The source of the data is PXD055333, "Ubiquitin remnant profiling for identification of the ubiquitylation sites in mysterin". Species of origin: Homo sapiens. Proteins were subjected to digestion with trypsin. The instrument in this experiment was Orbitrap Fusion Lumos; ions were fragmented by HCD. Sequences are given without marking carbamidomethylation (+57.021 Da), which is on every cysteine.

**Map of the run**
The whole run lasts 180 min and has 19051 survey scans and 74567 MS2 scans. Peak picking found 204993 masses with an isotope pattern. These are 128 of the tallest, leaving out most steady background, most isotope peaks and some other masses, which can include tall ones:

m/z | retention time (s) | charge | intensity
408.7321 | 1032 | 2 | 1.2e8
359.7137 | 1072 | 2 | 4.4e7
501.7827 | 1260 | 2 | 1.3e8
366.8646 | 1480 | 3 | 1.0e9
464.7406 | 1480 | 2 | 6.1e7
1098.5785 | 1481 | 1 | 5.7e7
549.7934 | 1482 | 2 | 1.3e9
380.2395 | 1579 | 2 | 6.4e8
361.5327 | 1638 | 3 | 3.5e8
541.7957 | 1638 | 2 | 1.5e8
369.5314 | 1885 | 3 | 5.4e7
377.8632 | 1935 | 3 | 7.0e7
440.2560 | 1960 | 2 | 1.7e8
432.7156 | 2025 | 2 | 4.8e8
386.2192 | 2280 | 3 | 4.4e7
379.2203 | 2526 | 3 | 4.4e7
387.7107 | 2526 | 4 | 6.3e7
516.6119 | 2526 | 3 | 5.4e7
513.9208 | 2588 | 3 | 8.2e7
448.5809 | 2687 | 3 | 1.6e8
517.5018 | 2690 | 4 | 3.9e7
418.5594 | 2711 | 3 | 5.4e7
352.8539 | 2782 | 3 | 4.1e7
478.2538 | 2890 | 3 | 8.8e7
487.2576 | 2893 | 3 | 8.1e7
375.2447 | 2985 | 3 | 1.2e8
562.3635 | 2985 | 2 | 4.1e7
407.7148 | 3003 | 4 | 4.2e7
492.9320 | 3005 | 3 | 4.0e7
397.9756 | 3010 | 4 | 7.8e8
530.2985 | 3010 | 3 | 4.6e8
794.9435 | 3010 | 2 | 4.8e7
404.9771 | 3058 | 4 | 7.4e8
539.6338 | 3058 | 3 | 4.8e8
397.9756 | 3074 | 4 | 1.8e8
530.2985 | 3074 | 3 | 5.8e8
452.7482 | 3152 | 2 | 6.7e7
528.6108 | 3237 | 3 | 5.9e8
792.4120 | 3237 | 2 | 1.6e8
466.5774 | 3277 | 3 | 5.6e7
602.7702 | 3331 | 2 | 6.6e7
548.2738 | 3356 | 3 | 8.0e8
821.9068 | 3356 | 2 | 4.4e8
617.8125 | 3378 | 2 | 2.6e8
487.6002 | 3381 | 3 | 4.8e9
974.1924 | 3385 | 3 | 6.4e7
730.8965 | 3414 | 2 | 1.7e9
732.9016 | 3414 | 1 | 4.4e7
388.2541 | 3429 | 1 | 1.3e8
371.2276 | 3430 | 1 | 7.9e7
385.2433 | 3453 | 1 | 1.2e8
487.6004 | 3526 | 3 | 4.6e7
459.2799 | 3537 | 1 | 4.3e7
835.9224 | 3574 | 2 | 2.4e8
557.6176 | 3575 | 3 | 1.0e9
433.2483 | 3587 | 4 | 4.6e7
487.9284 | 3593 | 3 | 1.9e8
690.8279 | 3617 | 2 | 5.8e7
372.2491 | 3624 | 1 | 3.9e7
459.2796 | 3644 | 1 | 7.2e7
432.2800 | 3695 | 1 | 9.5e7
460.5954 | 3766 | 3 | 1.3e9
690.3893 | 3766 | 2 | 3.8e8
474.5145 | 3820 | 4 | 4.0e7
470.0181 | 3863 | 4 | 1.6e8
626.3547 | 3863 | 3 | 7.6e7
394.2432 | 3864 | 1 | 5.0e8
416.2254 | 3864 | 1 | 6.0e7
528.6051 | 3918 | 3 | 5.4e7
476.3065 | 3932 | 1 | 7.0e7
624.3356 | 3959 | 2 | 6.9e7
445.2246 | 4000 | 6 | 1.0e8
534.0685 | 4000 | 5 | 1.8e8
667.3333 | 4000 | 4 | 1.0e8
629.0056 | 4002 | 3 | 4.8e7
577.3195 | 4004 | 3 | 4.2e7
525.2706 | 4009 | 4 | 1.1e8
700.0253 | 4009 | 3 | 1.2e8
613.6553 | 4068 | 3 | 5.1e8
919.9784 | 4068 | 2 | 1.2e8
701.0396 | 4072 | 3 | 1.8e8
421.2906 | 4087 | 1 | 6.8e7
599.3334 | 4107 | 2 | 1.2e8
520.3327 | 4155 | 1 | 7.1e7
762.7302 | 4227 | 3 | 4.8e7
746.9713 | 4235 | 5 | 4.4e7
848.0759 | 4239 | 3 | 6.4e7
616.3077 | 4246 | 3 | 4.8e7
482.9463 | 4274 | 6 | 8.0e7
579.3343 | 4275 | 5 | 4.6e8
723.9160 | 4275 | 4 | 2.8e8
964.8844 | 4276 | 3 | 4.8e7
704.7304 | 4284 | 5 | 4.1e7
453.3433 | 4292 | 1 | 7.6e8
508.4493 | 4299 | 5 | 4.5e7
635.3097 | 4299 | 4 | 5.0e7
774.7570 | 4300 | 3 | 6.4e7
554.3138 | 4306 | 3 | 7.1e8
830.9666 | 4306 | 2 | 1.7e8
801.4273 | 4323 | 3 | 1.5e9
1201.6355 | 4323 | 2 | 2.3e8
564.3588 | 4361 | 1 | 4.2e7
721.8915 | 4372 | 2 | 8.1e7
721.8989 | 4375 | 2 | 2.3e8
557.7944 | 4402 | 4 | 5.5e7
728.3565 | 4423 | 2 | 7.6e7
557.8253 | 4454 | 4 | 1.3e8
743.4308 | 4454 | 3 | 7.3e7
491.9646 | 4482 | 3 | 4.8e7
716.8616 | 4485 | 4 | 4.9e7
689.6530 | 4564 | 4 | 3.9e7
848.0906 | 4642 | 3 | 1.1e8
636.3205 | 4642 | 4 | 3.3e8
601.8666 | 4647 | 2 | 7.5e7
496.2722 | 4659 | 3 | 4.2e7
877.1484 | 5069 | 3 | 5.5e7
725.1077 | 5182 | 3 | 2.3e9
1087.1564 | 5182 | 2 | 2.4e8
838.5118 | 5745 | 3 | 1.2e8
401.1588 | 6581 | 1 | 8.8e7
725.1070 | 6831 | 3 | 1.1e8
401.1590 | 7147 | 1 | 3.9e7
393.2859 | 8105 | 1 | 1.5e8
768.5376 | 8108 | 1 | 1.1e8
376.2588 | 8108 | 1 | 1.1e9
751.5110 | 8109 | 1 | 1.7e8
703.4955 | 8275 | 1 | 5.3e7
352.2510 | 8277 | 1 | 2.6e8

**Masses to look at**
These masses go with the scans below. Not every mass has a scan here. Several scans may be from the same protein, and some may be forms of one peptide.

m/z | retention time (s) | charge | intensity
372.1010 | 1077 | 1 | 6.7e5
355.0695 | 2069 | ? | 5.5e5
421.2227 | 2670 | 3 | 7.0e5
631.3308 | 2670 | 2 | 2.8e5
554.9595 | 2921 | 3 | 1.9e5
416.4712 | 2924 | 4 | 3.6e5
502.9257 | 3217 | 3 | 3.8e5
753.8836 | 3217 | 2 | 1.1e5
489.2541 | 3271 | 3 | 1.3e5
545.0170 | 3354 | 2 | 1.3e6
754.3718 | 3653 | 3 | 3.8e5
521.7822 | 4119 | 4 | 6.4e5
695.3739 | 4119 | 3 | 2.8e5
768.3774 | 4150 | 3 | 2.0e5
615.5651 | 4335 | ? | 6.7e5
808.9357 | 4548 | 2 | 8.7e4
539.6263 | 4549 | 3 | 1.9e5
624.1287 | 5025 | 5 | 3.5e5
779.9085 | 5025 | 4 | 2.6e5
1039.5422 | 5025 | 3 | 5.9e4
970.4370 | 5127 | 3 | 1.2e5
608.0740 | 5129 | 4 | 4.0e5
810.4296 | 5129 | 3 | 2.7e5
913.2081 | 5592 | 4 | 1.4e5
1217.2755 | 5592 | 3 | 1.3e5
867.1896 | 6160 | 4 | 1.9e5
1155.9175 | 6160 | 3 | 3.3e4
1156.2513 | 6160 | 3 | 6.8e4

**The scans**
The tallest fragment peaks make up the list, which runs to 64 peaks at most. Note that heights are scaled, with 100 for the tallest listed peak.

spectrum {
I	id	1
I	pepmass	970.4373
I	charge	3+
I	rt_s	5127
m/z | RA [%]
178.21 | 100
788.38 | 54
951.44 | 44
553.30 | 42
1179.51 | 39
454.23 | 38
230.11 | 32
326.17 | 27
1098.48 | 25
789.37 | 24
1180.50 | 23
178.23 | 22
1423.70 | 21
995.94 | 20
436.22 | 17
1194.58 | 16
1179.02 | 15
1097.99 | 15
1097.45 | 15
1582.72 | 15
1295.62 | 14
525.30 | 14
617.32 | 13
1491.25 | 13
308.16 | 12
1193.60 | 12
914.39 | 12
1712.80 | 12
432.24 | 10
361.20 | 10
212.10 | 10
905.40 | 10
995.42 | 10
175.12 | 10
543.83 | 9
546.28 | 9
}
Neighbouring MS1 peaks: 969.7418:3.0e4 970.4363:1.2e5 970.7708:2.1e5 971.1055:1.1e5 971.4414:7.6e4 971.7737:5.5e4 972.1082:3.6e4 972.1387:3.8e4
Top candidate: [Gln->pyro-Glu]-QITQVYGFYDECQTK[GG]YGNANAWR
Confidence: 99%
Fragment annotation:
mz,ion
788.38,y7+
951.44,y8+
553.30,b5+
454.23,b4+
230.11,int TQ
326.17,b3+
436.22,b4-H2O+
1179.02,y18++
1582.72,y12+
525.30,a5+
617.32,y5+
308.16,b3-H2O+
1193.60,y9+
432.24,y3+
361.20,y2+
905.40,y14-NH3++
995.42,y15++
175.12,y1+
546.28,y4+

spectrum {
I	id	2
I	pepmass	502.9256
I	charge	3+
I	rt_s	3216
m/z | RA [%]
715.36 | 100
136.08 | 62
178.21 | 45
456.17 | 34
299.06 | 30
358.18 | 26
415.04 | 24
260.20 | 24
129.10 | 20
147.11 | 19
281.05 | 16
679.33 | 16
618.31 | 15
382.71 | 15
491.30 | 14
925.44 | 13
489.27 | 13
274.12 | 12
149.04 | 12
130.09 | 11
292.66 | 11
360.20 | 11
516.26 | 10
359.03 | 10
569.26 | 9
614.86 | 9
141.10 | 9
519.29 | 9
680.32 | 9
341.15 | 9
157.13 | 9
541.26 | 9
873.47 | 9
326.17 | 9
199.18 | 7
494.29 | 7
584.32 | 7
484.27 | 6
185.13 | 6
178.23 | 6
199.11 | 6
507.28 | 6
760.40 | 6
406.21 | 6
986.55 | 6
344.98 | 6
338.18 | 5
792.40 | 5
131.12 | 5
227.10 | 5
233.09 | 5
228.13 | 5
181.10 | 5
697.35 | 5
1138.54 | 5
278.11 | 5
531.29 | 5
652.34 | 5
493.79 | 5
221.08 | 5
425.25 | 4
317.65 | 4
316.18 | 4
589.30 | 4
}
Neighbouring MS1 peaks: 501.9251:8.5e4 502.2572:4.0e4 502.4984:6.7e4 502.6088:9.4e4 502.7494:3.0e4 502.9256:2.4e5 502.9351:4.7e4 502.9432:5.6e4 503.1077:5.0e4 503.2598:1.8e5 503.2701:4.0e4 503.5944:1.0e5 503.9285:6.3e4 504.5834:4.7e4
Top candidate: LCK[GG]YLPENDLK
Confidence: 99%
Fragment annotation:
mz,ion
715.36,y6+
136.08,immonium Y
456.17,int PEND
358.18,y6++
260.20,y2+
129.10,y1-H2O+
147.11,y1+
679.33,b4+
618.31,y5+
489.27,y4+
274.12,b2+
130.09,y1-NH3+
516.26,b3+
519.29,int K[GG]YL
341.15,int PEN
406.21,y7-NH3++
792.40,b5+
697.35,y10++

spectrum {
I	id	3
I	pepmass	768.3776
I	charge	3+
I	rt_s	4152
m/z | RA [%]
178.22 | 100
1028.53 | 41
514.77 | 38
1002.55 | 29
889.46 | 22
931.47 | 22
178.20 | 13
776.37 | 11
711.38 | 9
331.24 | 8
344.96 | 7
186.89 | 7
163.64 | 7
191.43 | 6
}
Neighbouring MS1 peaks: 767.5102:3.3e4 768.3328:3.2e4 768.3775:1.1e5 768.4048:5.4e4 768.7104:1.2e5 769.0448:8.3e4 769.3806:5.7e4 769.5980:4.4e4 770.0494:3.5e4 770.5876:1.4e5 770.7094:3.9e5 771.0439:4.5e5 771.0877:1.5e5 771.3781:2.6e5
Top candidate: [Acetyl]-TGSNEFK[GG]LNQPPEDGISSVK
Confidence: 60%
Runners-up: something unlisted (prob. 40%)
Fragment annotation:
mz,ion
1028.53,y10+
514.77,y10++
931.47,y9+

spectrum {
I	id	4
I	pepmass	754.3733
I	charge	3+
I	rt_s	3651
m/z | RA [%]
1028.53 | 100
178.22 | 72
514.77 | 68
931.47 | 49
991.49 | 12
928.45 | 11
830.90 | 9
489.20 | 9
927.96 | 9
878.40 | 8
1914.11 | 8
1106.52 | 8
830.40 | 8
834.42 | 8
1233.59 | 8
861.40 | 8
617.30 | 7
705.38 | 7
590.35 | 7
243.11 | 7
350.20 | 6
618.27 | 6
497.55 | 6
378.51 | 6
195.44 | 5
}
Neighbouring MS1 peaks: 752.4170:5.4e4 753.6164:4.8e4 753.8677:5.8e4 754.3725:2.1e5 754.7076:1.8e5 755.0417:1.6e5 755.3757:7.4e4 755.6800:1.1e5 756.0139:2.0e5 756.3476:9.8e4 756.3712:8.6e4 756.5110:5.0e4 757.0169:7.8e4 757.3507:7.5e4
Top candidate: TGSNEFK[GG]LNQPPEDGISSVK
Confidence: 90%
Fragment annotation:
mz,ion
1028.53,y10+
514.77,y10++
931.47,y9+
991.49,b8+
489.20,b5+
878.40,b7+
834.42,y8+
1233.59,b10+
617.30,b10++
705.38,y7+
590.35,y6+
243.11,int NQ

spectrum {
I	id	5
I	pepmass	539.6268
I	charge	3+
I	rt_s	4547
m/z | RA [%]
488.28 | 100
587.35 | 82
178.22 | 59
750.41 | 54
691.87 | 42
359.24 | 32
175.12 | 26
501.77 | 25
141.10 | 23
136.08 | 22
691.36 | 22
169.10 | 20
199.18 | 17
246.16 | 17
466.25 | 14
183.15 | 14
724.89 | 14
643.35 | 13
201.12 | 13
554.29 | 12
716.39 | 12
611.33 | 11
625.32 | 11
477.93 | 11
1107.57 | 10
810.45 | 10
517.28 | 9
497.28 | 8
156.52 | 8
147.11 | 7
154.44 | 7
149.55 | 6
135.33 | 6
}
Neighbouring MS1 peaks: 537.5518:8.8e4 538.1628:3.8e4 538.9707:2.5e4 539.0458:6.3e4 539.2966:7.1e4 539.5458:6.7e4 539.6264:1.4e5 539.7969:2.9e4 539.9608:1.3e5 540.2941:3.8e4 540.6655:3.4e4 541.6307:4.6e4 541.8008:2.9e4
Top candidate: APLDLDK[GG]YVEIAR
Confidence: 99%
Fragment annotation:
mz,ion
488.28,y4+
587.35,y5+
750.41,y6+
359.24,y3+
175.12,y1+
141.10,a2+
136.08,immonium Y
169.10,b2+
246.16,y2+
724.89,y11++
554.29,y8++
625.32,b6+
1107.57,y8+

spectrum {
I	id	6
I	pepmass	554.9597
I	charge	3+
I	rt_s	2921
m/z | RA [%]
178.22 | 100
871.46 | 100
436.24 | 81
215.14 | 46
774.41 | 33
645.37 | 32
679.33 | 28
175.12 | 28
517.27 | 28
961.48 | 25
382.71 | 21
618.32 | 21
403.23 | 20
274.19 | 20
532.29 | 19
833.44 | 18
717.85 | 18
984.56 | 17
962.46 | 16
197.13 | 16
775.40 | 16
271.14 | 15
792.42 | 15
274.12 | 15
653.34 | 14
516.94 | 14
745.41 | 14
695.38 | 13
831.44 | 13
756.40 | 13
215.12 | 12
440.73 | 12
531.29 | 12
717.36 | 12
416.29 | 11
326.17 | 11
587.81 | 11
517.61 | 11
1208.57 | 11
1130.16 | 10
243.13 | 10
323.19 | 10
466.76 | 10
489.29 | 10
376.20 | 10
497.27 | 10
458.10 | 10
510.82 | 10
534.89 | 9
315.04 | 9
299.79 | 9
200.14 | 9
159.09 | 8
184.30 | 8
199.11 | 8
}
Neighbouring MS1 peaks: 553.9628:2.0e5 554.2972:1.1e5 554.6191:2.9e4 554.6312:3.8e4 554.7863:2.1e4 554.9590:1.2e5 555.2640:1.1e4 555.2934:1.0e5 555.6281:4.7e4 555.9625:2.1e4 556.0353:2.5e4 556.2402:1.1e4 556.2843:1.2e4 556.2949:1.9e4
Against scan 2, this peptide measures about 156.10 Da heavier. The peaks in common include that scan's b2+, b4+ and b5+. Moved by the same mass, divided by the ion's charge: scan 2's y2+ to 416.29 (y3+ here), y4+ to 645.37 (y5+ here), y5+ to 774.41 (y6+ here), y6+ to 871.46 (y7+ here), y6++ to 436.24 (y7++ here).
Top candidate: LCK[GG]YLPENDLKR
Confidence: 99%
Fragment annotation:
mz,ion
871.46,y7+
436.24,y7++
774.41,y6+
645.37,y5+
679.33,b4+
175.12,y1+
517.27,y11+++
792.42,b5+
274.12,b2+
695.38,y10++
756.40,y6-H2O+
416.29,y3+
323.19,y5++
200.14,y3-NH3++

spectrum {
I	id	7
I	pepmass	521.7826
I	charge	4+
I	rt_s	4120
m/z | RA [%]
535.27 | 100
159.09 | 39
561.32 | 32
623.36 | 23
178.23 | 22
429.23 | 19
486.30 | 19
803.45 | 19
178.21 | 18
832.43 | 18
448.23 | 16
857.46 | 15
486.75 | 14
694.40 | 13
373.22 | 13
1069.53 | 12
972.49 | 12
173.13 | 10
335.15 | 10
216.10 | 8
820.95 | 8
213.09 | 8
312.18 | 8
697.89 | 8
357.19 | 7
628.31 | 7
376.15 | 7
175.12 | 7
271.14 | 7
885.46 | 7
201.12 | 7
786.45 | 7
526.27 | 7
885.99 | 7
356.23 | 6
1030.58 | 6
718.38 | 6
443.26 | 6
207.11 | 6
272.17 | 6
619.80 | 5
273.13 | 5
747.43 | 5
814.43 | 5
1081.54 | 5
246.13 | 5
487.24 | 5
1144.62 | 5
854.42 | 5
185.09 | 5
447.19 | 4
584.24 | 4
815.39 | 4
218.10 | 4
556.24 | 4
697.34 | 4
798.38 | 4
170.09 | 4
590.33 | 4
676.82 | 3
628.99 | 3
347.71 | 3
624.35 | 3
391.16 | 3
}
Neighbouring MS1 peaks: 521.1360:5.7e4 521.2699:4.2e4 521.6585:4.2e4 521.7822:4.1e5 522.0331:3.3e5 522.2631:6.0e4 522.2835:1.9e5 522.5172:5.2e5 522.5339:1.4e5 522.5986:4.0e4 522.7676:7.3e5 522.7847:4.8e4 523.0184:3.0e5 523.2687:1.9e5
Top candidate: VTNEFVHINNLK[GG]LICR
Confidence: 99%
Fragment annotation:
mz,ion
561.32,y4+
803.45,y5+
448.23,y3+
173.13,a2+
335.15,y2+
820.95,y12++
697.89,y10++
175.12,y1+
885.46,y13++
201.12,b2+
1030.58,y7+
747.43,y11++
1144.62,y8+

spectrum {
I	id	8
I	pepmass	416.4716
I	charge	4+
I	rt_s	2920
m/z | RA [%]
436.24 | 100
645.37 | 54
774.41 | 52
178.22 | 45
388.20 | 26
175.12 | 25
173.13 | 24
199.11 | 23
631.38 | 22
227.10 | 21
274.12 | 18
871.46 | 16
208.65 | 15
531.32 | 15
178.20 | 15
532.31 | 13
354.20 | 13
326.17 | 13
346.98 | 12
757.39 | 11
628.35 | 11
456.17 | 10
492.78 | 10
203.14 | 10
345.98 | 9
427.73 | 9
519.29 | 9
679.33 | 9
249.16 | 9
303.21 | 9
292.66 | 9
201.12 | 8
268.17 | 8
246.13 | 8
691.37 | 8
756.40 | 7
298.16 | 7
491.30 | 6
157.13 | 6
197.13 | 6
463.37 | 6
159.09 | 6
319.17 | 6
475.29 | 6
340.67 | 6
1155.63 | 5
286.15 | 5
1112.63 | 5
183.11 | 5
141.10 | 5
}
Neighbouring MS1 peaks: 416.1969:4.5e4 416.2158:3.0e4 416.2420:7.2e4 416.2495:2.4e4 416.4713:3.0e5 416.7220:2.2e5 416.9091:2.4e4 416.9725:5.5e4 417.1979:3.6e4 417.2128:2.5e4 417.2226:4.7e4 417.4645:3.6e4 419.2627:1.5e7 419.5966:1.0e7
Same neutral mass as scan 6, in a different charge state and at about the same time. Recurring here: that scan's b2+, b4+, y1+, y5+, y6+, y7+ and y7++.
Top candidate: LCK[GG]YLPENDLKR
Confidence: 99%
Fragment annotation:
mz,ion
436.24,y7++
645.37,y5+
774.41,y6+
388.20,y11++++
175.12,y1+
199.11,int PE-CO
227.10,int PE
274.12,b2+
871.46,y7+
208.65,y3++
531.32,y4+
757.39,y6-NH3+
628.35,y5-NH3+
456.17,int PEND
492.78,y8++
427.73,y7-NH3++
519.29,int K[GG]YL
679.33,b4+
303.21,y2+
246.13,a2+
756.40,y6-H2O+

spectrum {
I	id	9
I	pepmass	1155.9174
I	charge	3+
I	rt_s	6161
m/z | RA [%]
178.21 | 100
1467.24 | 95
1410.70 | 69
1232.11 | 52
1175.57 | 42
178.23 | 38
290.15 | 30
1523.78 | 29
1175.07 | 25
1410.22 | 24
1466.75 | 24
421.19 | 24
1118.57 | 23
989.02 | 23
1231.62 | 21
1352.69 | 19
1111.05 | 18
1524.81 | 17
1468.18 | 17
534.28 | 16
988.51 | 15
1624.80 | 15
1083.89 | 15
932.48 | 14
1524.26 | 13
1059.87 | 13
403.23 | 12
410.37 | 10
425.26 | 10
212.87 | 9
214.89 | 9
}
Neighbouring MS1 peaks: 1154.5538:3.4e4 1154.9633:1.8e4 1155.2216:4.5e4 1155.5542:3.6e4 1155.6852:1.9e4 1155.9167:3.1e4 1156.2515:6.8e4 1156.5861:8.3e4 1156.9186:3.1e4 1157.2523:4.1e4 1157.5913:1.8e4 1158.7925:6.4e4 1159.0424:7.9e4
Top candidate: AFAMIIDK[GG]LEEDISSSMTNSTAASRPPVTLR
Confidence: 90%
Fragment annotation:
mz,ion
1232.11,y23++ 13C
1175.57,y22++ 13C
290.15,b3+
1175.07,y22++
1410.22,y25++
1466.75,y26++
421.19,b4+
989.02,y19++ 13C
1231.62,y23++
1352.69,y24++
534.28,b5+
988.51,y19++

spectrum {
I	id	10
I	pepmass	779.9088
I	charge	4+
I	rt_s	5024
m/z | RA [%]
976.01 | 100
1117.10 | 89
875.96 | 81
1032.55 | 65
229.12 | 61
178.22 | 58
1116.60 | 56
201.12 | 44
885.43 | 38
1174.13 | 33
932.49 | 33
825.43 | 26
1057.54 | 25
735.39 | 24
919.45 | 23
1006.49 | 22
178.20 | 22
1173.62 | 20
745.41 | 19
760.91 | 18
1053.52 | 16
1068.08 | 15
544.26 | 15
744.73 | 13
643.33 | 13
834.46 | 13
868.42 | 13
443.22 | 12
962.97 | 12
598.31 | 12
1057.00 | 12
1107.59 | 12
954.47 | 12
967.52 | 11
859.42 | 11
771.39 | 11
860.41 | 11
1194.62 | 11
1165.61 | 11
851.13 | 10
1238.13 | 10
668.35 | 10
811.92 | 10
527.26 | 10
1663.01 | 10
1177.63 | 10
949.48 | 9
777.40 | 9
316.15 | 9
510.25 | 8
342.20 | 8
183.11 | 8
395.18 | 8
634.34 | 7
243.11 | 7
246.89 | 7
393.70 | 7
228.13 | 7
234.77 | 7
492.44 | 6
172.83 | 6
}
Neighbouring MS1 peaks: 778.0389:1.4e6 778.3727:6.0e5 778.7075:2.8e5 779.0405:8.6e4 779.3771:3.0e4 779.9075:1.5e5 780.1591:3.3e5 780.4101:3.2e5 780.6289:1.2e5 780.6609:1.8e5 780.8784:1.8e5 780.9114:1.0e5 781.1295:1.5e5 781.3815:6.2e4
Top candidate: VELSDVQNPAISITENVLHFK[GG]AQGHGAK
Confidence: 98%
Fragment annotation:
mz,ion
976.01,y17++
1117.10,y20++ 13C
875.96,y15++
1032.55,y18++
229.12,b2+
1116.60,y20++
201.12,a2+
885.43,b8+
1174.13,y21++ 13C
932.49,y16++
825.43,y14++
1057.54,y9+
1173.62,y21++
760.91,y13++
1053.52,b10+
1068.08,y19++
544.26,b5+
744.73,y20+++
643.33,b6+
868.42,b8-NH3+
598.31,int HFK[GG]A
1107.59,y20-H2O++
771.39,b7+
1194.62,y10+
668.35,y7+
316.15,int LSD
342.20,b3+
243.11,int QN
228.13,int VQ

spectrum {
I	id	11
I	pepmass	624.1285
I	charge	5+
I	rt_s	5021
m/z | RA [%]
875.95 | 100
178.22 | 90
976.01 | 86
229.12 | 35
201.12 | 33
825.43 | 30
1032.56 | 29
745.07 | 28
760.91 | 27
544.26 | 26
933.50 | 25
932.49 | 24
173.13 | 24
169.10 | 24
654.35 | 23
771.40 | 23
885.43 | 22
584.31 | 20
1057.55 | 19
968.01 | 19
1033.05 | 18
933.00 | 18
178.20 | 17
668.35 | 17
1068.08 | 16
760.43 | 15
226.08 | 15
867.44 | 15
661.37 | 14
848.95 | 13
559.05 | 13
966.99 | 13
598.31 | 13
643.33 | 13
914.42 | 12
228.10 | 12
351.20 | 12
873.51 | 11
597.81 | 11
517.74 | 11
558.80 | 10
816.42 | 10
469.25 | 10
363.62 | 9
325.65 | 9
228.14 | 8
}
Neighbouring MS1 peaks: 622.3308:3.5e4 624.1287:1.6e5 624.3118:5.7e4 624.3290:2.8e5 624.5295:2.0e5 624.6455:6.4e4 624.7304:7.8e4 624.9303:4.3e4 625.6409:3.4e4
The same neutral mass as scan 10, in a different charge state and at about the same time. The peaks in common include that scan's y9+, y13++, y14++, y15++, y16++, y17++, y18++ and y19++.
Top candidate: VELSDVQNPAISITENVLHFK[GG]AQGHGAK
Confidence: 95%
Fragment annotation:
mz,ion
875.95,y15++
976.01,y17++
229.12,b2+
201.12,a2+
825.43,y14++
1032.56,y18++
760.91,y13++
544.26,b5+
932.49,y16++
169.10,int PA
654.35,y11++
771.40,b7+
885.43,b8+
584.31,y15+++
1057.55,y9+
668.35,y7+
1068.08,y19++
867.44,y15-NH3++
598.31,int HFK[GG]A
643.33,b6+
597.81,y10++
816.42,y14-H2O++
469.25,y5+
228.14,int VQ

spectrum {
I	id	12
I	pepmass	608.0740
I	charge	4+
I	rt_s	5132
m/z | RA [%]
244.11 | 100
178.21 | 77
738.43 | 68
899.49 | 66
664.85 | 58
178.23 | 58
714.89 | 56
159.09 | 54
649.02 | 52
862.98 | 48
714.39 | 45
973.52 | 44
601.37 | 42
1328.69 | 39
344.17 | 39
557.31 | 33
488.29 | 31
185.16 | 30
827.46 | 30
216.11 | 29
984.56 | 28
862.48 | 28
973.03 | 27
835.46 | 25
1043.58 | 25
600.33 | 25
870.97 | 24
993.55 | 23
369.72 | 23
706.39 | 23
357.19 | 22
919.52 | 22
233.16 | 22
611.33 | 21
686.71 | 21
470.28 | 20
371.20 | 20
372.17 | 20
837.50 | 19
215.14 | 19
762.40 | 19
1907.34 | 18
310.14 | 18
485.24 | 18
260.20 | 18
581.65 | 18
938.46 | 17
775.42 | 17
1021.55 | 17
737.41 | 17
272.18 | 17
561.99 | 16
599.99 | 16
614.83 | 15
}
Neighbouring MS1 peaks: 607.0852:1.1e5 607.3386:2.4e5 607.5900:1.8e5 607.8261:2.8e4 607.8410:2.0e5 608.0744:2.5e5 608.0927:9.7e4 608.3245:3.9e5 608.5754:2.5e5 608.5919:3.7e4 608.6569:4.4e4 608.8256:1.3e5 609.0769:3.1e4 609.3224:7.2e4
Top candidate: GAGWLFGAK[GG]VTNEFVHINNLK
Confidence: 99%
Fragment annotation:
mz,ion
244.11,int GW
738.43,y6+
899.49,y15++
664.85,y11++
714.89,y12++ 13C
159.09,immonium W
649.02,y16+++
714.39,y12++
601.37,y5+
1328.69,y11+
344.17,a4+
557.31,y9++
488.29,y4+
216.11,int GW-CO
984.56,y8+
973.03,y16++
835.46,y13++
600.33,y15+++ 13C
870.97,y14++
369.72,y6++
357.19,int GWL
686.71,y17+++
470.28,y4-H2O+
371.20,int GAK[GG]
372.17,b4+
837.50,y7+
485.24,b5+
260.20,y2+
599.99,y15+++

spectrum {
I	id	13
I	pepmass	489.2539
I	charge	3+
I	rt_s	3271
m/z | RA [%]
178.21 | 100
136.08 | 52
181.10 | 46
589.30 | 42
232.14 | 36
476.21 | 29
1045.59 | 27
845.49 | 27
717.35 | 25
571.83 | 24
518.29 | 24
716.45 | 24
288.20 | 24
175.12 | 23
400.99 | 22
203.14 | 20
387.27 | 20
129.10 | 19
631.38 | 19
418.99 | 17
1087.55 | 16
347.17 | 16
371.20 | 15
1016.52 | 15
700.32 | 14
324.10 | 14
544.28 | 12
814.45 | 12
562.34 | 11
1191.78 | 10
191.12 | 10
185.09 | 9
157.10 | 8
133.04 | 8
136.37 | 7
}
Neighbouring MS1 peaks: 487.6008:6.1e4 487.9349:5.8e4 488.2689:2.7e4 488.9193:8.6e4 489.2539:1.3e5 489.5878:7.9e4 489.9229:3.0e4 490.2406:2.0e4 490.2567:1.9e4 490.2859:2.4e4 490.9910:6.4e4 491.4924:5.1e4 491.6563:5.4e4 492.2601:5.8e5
Top candidate: YCPSIESK[GG]VLR
Confidence: 99%
Fragment annotation:
mz,ion
136.08,immonium Y
1045.59,y8+
845.49,y6+
571.83,y9++
716.45,y5+
288.20,y2+
175.12,y1+
387.27,y3+
324.10,b2+
133.04,immonium C(cam)

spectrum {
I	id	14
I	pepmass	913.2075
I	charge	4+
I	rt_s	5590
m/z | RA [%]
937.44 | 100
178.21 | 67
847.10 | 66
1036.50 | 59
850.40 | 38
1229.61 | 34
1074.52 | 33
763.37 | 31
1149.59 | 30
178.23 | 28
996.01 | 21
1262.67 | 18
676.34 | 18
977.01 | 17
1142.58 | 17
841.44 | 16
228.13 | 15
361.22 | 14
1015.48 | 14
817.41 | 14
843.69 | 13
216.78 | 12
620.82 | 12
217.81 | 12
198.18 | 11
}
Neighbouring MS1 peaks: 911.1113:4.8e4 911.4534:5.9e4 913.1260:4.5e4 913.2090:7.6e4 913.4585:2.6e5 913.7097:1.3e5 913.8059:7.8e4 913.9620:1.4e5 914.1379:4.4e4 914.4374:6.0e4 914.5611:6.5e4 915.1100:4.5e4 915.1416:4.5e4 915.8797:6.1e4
Top candidate: LNQPPEDGISSVK[GG]FSPNTSQFLLVSSWDTSVR
Confidence: 90%
Fragment annotation:
mz,ion
937.44,y8+
1036.50,y9+
850.40,y7+
763.37,y6+
1149.59,y10+
1262.67,y11+
228.13,b2+
361.22,y3+

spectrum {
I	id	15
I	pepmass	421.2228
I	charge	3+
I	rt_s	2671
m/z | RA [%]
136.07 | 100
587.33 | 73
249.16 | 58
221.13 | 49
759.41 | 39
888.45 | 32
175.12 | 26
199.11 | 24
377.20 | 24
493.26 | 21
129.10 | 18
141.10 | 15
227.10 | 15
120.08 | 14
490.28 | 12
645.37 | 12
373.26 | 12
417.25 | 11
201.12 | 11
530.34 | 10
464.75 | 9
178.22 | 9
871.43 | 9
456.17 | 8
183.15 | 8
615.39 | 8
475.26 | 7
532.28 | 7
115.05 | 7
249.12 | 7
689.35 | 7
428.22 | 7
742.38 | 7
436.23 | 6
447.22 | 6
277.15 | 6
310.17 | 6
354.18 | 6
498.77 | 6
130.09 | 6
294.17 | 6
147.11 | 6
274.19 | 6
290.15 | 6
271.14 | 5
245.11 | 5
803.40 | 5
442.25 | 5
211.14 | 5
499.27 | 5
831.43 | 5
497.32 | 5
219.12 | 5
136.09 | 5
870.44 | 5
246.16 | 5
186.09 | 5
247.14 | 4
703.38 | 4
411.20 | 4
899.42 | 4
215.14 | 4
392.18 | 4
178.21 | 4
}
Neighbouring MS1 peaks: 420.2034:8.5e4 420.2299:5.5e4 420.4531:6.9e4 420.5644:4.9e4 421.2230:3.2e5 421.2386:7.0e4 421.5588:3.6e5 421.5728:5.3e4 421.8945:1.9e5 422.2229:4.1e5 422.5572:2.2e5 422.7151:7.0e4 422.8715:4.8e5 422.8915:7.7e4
Top candidate: YLPENDLK[GG]R
Confidence: 99%
Fragment annotation:
mz,ion
136.07,immonium Y
249.16,a2+
759.41,y5+
888.45,y6+
175.12,y1+
199.11,int PE-CO
493.26,y7++
227.10,int PE
645.37,y4+
417.25,y2+
530.34,y3+
871.43,y6-NH3+
456.17,int PEND
183.15,int LP-CO
742.38,y5-NH3+
277.15,b2+
211.14,int LP
870.44,y6-H2O+

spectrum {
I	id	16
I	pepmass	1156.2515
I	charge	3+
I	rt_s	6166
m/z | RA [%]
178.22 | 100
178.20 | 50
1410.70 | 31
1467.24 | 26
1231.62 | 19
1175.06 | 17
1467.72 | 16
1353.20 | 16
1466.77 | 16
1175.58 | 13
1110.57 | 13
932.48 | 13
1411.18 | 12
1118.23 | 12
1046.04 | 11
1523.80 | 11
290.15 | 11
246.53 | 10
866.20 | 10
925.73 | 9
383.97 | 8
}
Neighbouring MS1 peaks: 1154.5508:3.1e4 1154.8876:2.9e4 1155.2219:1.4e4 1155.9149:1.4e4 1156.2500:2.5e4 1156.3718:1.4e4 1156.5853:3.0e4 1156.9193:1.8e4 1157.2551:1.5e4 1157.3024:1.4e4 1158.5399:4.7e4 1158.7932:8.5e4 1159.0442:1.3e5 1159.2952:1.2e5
Top candidate: AFAMIIDK[GG]LEEDISSSMTNSTAASRPPVTLR isolated at M+1
Confidence: 60%
Runners-up: something unlisted (prob. 40%)
Fragment annotation:
mz,ion
1231.62,y23++
1175.06,y22++
1466.77,y26++
1110.57,y21++
1046.04,y20++
290.15,b3+

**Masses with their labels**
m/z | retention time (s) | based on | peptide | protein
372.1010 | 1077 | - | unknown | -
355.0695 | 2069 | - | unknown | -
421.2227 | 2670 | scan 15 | YLPENDLK[GG]R | PPP6C
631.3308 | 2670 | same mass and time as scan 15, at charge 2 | YLPENDLK[GG]R | PPP6C
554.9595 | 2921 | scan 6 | LCK[GG]YLPENDLKR | PPP6C
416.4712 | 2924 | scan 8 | LCK[GG]YLPENDLKR | PPP6C
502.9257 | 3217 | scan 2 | LCK[GG]YLPENDLK | PPP6C
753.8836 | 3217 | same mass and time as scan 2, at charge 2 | LCK[GG]YLPENDLK | PPP6C
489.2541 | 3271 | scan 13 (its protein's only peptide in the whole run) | YCPSIESK[GG]VLR | MTO1 (rests on one peptide)
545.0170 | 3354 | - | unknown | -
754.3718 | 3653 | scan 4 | TGSNEFK[GG]LNQPPEDGISSVK | BUB3
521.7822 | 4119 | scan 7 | VTNEFVHINNLK[GG]LICR | PPP6C
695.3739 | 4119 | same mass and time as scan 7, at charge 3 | VTNEFVHINNLK[GG]LICR | PPP6C
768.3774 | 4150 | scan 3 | [Acetyl]-TGSNEFK[GG]LNQPPEDGISSVK (uncertain) | BUB3, if the peptide is right
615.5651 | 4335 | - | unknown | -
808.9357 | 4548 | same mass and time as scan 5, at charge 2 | APLDLDK[GG]YVEIAR | PPP6C
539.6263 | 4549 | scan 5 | APLDLDK[GG]YVEIAR | PPP6C
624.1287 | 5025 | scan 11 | VELSDVQNPAISITENVLHFK[GG]AQGHGAK | HACD3
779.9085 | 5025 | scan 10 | VELSDVQNPAISITENVLHFK[GG]AQGHGAK | HACD3
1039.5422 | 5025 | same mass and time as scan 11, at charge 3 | VELSDVQNPAISITENVLHFK[GG]AQGHGAK | HACD3
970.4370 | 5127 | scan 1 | [Gln->pyro-Glu]-QITQVYGFYDECQTK[GG]YGNANAWR | PPP6C
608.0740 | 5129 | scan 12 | GAGWLFGAK[GG]VTNEFVHINNLK | PPP6C
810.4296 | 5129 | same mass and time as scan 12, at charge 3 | GAGWLFGAK[GG]VTNEFVHINNLK | PPP6C
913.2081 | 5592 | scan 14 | LNQPPEDGISSVK[GG]FSPNTSQFLLVSSWDTSVR | BUB3
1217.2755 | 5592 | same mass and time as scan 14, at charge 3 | LNQPPEDGISSVK[GG]FSPNTSQFLLVSSWDTSVR | BUB3
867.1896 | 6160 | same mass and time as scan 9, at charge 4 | AFAMIIDK[GG]LEEDISSSMTNSTAASRPPVTLR | PCBP2
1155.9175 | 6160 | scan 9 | AFAMIIDK[GG]LEEDISSSMTNSTAASRPPVTLR | PCBP2
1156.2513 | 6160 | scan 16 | AFAMIIDK[GG]LEEDISSSMTNSTAASRPPVTLR isolated at M+1 (uncertain) | PCBP2, if the peptide is right

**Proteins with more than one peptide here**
- Scans 1, 2, 5, 6, 7, 8, 12 and 15: 7 peptides of Serine/threonine-protein phosphatase 6 catalytic subunit (PPP6C, O00743). These scans cover residues 2-26, 118-140 and 211-235 of its 305 residues.
- Scans 4 and 14: 2 peptides of Mitotic checkpoint protein BUB3 (BUB3, O43684). These scans cover residues 2-40 of its 328 residues. Scan 3 may belong here too.